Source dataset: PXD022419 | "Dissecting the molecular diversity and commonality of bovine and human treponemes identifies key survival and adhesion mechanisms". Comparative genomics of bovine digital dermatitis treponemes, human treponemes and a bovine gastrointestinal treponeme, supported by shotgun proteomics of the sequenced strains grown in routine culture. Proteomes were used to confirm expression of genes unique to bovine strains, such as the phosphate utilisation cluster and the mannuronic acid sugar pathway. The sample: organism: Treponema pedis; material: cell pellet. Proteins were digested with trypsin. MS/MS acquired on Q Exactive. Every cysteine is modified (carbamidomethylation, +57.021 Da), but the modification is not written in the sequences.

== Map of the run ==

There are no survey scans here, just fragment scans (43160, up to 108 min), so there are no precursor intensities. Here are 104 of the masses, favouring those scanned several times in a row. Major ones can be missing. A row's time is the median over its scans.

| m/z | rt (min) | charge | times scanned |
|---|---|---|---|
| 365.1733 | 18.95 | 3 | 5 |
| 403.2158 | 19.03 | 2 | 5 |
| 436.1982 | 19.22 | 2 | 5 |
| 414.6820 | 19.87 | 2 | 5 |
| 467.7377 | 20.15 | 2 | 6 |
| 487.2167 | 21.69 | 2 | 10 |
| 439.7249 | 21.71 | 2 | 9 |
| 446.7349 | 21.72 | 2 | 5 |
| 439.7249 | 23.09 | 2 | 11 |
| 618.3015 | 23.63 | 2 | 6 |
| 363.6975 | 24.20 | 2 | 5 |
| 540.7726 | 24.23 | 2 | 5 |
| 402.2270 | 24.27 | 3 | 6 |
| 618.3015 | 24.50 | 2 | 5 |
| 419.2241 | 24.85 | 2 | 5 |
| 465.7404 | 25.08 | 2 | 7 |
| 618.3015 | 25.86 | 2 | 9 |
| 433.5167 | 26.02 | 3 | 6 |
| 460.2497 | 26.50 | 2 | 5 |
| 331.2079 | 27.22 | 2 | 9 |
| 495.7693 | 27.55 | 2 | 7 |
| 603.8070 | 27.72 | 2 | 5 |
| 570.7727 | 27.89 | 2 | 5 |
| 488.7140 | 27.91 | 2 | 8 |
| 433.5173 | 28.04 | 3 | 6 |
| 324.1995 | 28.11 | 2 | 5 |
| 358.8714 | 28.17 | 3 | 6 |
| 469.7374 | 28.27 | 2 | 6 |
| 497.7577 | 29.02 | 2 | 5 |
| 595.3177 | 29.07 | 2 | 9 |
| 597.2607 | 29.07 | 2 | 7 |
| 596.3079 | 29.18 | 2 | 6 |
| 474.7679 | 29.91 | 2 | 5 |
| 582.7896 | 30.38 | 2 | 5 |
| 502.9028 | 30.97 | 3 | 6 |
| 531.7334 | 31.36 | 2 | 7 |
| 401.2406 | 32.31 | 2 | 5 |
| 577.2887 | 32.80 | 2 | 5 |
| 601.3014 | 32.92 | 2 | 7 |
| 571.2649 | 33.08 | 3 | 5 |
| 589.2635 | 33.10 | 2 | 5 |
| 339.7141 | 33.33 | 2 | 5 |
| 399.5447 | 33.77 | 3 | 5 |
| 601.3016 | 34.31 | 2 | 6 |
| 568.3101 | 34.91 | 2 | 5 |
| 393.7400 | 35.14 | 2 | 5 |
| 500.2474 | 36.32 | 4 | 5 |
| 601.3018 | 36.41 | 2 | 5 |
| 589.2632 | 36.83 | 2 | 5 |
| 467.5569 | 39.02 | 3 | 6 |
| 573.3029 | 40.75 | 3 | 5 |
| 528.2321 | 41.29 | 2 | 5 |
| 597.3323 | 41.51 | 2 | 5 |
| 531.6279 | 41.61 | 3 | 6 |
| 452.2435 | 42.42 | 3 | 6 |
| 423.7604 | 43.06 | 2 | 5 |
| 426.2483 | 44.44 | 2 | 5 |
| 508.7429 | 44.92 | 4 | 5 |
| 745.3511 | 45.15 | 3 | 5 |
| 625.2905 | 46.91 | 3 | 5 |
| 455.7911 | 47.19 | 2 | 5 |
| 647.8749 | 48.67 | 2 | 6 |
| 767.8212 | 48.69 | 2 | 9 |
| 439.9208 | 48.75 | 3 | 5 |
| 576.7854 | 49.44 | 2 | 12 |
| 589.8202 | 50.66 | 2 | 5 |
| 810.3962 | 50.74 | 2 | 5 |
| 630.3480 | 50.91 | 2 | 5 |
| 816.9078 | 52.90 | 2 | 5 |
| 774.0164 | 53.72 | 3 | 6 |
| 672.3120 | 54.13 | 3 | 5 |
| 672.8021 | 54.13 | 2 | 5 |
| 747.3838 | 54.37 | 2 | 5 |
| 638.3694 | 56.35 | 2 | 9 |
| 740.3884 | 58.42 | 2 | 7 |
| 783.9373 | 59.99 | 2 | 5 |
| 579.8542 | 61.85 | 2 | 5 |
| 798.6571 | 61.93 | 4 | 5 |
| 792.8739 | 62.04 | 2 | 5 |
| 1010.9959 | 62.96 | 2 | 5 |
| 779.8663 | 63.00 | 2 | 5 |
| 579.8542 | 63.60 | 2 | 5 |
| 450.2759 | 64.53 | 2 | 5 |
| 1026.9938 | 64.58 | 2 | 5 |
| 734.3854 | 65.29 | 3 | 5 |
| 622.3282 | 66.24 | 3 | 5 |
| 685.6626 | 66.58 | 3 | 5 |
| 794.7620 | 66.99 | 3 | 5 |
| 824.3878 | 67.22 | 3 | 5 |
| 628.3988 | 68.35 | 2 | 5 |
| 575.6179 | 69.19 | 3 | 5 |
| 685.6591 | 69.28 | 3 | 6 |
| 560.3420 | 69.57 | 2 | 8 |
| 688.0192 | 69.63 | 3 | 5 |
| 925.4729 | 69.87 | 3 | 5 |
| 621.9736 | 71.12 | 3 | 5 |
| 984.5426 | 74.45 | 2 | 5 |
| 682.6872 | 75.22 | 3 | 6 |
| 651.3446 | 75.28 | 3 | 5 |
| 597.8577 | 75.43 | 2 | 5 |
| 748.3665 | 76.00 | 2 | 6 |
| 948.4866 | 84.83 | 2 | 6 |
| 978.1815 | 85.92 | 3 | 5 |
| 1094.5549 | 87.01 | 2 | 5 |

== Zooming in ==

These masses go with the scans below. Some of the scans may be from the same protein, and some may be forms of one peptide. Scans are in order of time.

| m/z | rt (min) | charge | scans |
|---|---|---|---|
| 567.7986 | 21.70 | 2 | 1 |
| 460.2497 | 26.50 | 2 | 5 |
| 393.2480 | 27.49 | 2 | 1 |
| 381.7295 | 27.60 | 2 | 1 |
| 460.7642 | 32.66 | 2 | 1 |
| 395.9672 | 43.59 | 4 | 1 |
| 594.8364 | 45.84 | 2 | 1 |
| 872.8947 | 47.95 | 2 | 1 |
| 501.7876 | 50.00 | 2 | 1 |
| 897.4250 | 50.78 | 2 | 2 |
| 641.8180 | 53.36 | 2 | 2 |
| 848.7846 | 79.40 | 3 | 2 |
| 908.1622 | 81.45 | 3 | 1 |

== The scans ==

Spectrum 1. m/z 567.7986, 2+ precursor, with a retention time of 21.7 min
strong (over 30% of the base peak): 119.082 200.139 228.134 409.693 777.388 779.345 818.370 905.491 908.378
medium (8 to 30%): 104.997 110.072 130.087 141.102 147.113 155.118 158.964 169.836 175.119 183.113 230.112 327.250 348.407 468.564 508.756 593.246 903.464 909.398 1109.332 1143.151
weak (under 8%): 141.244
Peak assignments: none made
ID: unidentified

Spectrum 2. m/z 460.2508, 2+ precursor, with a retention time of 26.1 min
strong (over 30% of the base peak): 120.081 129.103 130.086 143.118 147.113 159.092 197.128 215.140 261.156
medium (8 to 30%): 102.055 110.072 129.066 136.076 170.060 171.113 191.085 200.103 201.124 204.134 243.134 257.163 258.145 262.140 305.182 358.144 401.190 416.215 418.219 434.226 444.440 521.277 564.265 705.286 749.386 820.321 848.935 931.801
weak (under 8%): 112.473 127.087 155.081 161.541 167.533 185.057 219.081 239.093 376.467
Peak assignments:
147.113  y1+
261.156  y2+
521.277  y4+
749.386  y6+
171.113  b2+
129.103  y1-H2O+
130.086  y1-NH3+
416.215  y7-NH3++
143.118  a2+
102.055  imm(E)
ID: AVEVM(ox)LNK
P(correct): 0.65
Runners-up: another sequence or form (0.35)

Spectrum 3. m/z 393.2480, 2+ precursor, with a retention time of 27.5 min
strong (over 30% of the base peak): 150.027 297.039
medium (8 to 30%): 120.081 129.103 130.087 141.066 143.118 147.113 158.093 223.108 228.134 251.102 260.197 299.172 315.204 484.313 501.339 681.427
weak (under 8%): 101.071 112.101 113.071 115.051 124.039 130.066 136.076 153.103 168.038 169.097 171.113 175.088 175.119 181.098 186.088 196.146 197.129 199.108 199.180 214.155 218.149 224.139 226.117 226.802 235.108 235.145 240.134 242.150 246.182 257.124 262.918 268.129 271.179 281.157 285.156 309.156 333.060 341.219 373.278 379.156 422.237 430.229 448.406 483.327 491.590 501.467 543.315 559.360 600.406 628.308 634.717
Peak assignments:
147.113  y1+
260.197  y2+
373.278  y3+
501.339  y4+
600.406  y5+
186.088  b2+
285.156  b3+
129.103  y1-H2O+
130.087  y1-NH3+
483.327  y4-H2O+
484.313  y4-NH3+
268.129  b3-NH3+
158.093  a2+
299.172  int AVQ
341.219  int VQI
101.071  imm(Q)
ID: NAVQIIK
P(correct): 0.85
Runners-up: another sequence or form (0.15)
Probable second peptide in the scan: AGIIDPAK [z=2] - y2+ 218.149, b3+ 242.150, y3+ 315.204, y4+ 430.229, y5+ 543.315

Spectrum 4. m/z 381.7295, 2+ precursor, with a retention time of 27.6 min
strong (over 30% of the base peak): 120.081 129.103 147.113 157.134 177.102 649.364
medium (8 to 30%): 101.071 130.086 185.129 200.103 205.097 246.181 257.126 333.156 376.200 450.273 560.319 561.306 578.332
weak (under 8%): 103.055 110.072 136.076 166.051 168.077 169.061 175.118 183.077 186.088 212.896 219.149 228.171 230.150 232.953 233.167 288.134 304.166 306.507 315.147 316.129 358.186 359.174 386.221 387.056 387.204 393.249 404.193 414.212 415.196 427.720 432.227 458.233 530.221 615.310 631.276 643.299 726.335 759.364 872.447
Peak assignments:
147.113  y1+
246.181  y2+
393.249  y3+
450.273  y4+
578.332  y5+
649.364  y6+
185.129  b2+
129.103  y1-H2O+
130.086  y1-NH3+
228.171  y2-H2O+
561.306  y5-NH3+
157.134  a2+
177.102  int GF-CO
186.088  int QG
200.103  int AQ
205.097  int GF
257.126  int AQG
304.166  int GFV
333.156  int QGF
404.193  int AQGF
432.227  int QGFV
101.071  imm(Q)
120.081  imm(F)
ID: LAQGFVK
P(correct): 0.99
Runners-up: none in contention

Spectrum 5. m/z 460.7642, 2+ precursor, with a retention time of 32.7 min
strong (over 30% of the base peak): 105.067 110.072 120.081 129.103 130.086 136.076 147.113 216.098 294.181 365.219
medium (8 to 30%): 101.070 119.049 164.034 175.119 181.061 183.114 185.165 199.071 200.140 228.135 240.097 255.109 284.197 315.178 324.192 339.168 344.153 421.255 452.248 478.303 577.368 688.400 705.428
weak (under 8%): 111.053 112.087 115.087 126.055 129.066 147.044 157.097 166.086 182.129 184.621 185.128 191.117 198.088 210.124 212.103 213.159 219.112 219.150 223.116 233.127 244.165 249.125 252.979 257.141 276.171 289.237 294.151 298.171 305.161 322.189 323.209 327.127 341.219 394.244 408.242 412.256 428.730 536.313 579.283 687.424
Peak assignments:
147.113  y1+
294.181  y2+
365.219  y3+
478.303  y4+
577.368  y5+
705.428  y6+
216.098  b2+
344.153  b3+
129.103  y1-H2O+
130.086  y1-NH3+
276.171  y2-H2O+
688.400  y6-NH3+
198.088  b2-H2O+
199.071  b2-NH3+
327.127  b3-NH3+
452.248  p-NH3++
284.197  int VLA
341.219  int QVL
412.256  int QVLA
101.070  imm(Q)
120.081  imm(F)
ID: SQQVLAFK
P(correct): 0.99
Runners-up: none in contention

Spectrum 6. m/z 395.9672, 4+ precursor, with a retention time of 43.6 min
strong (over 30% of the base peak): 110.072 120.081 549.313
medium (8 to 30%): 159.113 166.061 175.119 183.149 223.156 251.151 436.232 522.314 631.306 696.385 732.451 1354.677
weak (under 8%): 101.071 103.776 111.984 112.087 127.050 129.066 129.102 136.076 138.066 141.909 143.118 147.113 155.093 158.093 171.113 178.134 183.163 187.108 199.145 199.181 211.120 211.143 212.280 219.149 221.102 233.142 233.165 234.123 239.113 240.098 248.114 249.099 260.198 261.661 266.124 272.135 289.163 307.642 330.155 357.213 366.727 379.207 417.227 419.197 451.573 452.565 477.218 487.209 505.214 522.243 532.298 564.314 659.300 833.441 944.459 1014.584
Peak assignments:
175.119  y1+
289.163  y2+
436.232  y3+
549.313  y4+
696.385  y5+
833.441  y6+
417.227  y6++
1354.677  y10+
158.093  y1-NH3+
272.135  y2-NH3+
564.314  b9-H2O++
199.181  a2+
223.156  int LH-CO
251.151  int LH
266.124  int HQ
379.207  int LHQ
522.243  int HQQQ
101.071  imm(Q)
110.072  imm(H)
112.087  imm(R-NH3)
120.081  imm(F)
ID: ILHQQQHFLFNR
P(correct): 0.99
Runners-up: none in contention

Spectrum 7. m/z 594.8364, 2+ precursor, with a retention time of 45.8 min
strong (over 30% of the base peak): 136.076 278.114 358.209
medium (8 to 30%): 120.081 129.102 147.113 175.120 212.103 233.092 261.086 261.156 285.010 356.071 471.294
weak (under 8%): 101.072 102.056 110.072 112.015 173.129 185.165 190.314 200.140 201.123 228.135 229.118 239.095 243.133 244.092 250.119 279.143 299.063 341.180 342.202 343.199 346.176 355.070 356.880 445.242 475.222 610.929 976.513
Peak assignments:
147.113  y1+
261.156  y2+
358.209  y3+
471.294  y4+
278.114  b2+
129.102  y1-H2O+
341.180  y3-NH3+
261.086  b2-NH3+
250.119  a2+
200.140  int NL-CO
201.123  int EV-CO
212.103  int PN
228.135  int NL
229.118  int EV
243.133  int LE
342.202  int LEV
102.056  imm(E)
136.076  imm(Y)
ID: YNLEVVIPNK
P(correct): 0.99
Runners-up: none in contention

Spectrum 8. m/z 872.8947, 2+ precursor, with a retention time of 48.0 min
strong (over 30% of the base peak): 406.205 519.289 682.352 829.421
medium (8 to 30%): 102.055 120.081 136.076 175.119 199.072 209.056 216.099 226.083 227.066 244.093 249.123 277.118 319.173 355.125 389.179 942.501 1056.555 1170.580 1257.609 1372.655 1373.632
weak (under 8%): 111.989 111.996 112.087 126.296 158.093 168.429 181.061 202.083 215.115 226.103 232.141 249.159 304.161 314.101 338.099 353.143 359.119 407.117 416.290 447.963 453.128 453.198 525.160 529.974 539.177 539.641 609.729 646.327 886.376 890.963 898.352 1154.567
Peak assignments:
175.119  y1+
232.141  y2+
319.173  y3+
406.205  y4+
519.289  y5+
682.352  y6+
829.421  y7+
942.501  y8+
1056.555  y9+
1170.580  y10+
1257.609  y11+
1372.655  y12+
244.093  b2+
158.093  y1-NH3+
215.115  y2-NH3+
389.179  y4-NH3+
226.083  b2-H2O+
227.066  b2-NH3+
355.125  b3-H2O+
898.352  b8-H2O+
102.055  a1+
216.099  a2+
202.083  int SN
359.119  int NED
112.087  imm(R-NH3)
120.081  imm(F)
136.076  imm(Y)
ID: ENEDSNNLFYISSGR
P(correct): 0.99
Runners-up: none in contention

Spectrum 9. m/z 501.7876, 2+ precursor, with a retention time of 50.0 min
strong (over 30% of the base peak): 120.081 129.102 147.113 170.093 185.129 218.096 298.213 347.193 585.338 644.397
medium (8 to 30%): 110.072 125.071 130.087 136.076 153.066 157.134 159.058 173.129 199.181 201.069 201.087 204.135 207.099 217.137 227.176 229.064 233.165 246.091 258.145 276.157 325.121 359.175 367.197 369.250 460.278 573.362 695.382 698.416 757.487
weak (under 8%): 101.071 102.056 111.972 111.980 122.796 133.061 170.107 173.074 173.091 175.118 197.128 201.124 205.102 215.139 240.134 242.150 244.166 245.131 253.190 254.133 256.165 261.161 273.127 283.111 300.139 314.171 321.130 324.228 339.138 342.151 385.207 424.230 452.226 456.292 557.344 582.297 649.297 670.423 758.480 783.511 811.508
Peak assignments:
147.113  y1+
276.157  y2+
347.193  y3+
460.278  y4+
573.362  y5+
644.397  y6+
757.487  y7+
246.091  b2+
359.175  b3+
129.102  y1-H2O+
130.087  y1-NH3+
258.145  y2-H2O+
229.064  b2-NH3+
342.151  b3-NH3+
218.096  a2+
298.213  int LAL
314.171  int IAE
369.250  int ALIA
102.056  imm(E)
ID: NMLALIAEK
P(correct): 0.99
Runners-up: none in contention

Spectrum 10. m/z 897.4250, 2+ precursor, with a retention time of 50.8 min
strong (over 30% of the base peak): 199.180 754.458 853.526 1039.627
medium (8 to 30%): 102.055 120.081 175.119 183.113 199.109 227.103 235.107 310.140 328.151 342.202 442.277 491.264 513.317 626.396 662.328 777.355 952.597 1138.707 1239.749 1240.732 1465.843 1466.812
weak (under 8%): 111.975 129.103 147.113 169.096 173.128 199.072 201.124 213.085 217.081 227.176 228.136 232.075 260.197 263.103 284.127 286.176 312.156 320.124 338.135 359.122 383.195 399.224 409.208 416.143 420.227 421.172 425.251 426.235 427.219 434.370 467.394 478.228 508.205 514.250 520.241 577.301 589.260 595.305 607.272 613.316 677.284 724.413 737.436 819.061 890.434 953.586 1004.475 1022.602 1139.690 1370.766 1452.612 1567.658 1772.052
Peak assignments:
147.113  y1+
260.197  y2+
420.227  y3+
491.264  y4+
662.328  y6+
777.355  y7+
890.434  y8+
1004.475  y9+
1567.658  y14+
227.176  b2+
342.202  b3+
129.103  y1-H2O+
199.180  a2+
102.055  imm(E)
120.081  imm(F)
ID: IIDFGDENIDGNACLK
P(correct): 0.99
Runners-up: none in contention
Probable second peptide in the scan: LSEPETVSVVQIAPAVR [z=2] - y1+ 175.119, b2+ 201.124, b4+ 427.219, y4+ 442.277, y5+ 513.317, y6+ 626.396, y7+ 754.458, y8+ 853.526, y9+ 952.597, y10+ 1039.627, y14+ 1465.843

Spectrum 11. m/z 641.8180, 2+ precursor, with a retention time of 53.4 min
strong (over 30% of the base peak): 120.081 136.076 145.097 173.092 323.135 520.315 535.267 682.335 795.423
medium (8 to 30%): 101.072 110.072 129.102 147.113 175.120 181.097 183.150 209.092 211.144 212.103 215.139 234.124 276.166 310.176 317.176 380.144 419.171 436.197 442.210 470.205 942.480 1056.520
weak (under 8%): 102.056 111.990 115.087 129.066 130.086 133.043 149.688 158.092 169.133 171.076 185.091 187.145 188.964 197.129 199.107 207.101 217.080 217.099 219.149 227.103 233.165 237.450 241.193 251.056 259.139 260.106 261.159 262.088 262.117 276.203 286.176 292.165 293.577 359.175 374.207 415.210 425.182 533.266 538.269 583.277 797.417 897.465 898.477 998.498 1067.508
Peak assignments:
175.120  y1+
276.166  y2+
436.197  y3+
535.267  y4+
682.335  y5+
795.423  y6+
942.480  y7+
1056.520  y8+
227.103  b2+
158.092  y1-NH3+
259.139  y2-NH3+
419.171  y3-NH3+
209.092  b2-H2O+
323.135  b3-H2O+
470.205  b4-H2O+
102.056  a1+
199.107  a2+
212.103  int PN
233.165  int FL-CO
234.124  int NF-CO
260.106  int VC
261.159  int FL
262.117  int NF
359.175  int PNF
120.081  imm(F)
133.043  imm(C(cam))
ID: EPNFLFVCTR
P(correct): 0.99
Runners-up: none in contention

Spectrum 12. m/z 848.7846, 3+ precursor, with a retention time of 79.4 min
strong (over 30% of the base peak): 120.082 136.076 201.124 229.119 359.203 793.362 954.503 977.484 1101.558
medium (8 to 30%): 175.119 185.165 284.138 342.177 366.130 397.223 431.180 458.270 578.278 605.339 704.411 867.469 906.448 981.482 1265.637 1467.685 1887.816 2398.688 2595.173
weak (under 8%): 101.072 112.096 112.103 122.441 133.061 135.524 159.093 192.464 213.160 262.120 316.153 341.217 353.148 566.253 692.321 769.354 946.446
Peak assignments:
578.278  y5+
692.321  y6+
793.362  y7+
906.448  y8+
977.484  y9+
213.160  b2+
341.217  b3+
185.165  a2+
262.120  int FGG
397.223  int PWL
101.072  imm(Q)
120.082  imm(F)
159.093  imm(W)
ID: IVQEDPWLLFGGVIAITNTNSEK
P(correct): 0.90
Runners-up: none in contention
Probable second peptide in the scan: DLSDYFSYVFVPSR [z=2] - y1+ 175.119, b2+ 229.119, y3+ 359.203, y4+ 458.270, y5+ 605.339, y6+ 704.411, y7+ 867.469, y8+ 954.503

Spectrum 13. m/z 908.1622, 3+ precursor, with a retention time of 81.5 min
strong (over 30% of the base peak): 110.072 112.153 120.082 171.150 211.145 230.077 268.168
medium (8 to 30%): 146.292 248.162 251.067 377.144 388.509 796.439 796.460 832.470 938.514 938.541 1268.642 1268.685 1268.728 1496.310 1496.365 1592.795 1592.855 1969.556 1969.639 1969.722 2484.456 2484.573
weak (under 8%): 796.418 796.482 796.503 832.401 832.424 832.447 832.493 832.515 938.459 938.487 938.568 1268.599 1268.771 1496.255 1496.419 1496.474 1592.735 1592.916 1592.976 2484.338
Peak assignments:
248.162  y2+
832.470  y8+
1268.685  y12+
796.460  y15++
796.418  b15++
171.150  a2+
377.144  int DNF
110.072  imm(H)
120.082  imm(F)
ID: VVDNFESAVGLPLIHIADAIGETITK
P(correct): 0.60
Runners-up: another sequence or form (0.40)

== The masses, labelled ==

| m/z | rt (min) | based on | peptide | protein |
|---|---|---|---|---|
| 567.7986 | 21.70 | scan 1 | unknown | - |
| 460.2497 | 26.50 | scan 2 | AVEVM(ox)LNK (uncertain) | Putative aspartate/glutamate racemase (S6A0P0), if the peptide is right |
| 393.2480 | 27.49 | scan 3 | NAVQIIK | Cyclic nucleotide-binding protein (S5ZL05) |
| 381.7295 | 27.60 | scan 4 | LAQGFVK | Cyclic nucleotide-binding protein (S5ZL05) |
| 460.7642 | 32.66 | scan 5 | SQQVLAFK | Cyclic nucleotide-binding protein (S5ZL05) |
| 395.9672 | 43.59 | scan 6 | ILHQQQHFLFNR | Cyclic nucleotide-binding protein (S5ZL05) |
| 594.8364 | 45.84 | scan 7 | YNLEVVIPNK | Putative aspartate/glutamate racemase (S6A0P0) |
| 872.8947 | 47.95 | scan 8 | ENEDSNNLFYISSGR | Cyclic nucleotide-binding protein (S5ZL05) |
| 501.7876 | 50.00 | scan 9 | NMLALIAEK | Cyclic nucleotide-binding protein (S5ZL05) |
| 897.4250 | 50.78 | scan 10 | IIDFGDENIDGNACLK | Cyclic nucleotide-binding protein (S5ZL05) |
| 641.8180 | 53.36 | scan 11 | EPNFLFVCTR | Cyclic nucleotide-binding protein (S5ZL05) |
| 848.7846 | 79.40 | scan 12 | IVQEDPWLLFGGVIAITNTNSEK | Cyclic nucleotide-binding protein (S5ZL05) |
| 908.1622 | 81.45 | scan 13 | VVDNFESAVGLPLIHIADAIGETITK (uncertain) | Putative aspartate/glutamate racemase (S6A0P0), if the peptide is right |

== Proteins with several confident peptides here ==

- Scans 3, 4, 5, 6, 8, 9, 10, 11 and 12: 9 peptides of Cyclic nucleotide-binding protein (TPE_0756, S5ZL05, Treponema pedis). These scans cover residues 51-89, 97-106, 112-130, 211-219, 273-279, 310-317 and 325-339 of its 429 residues.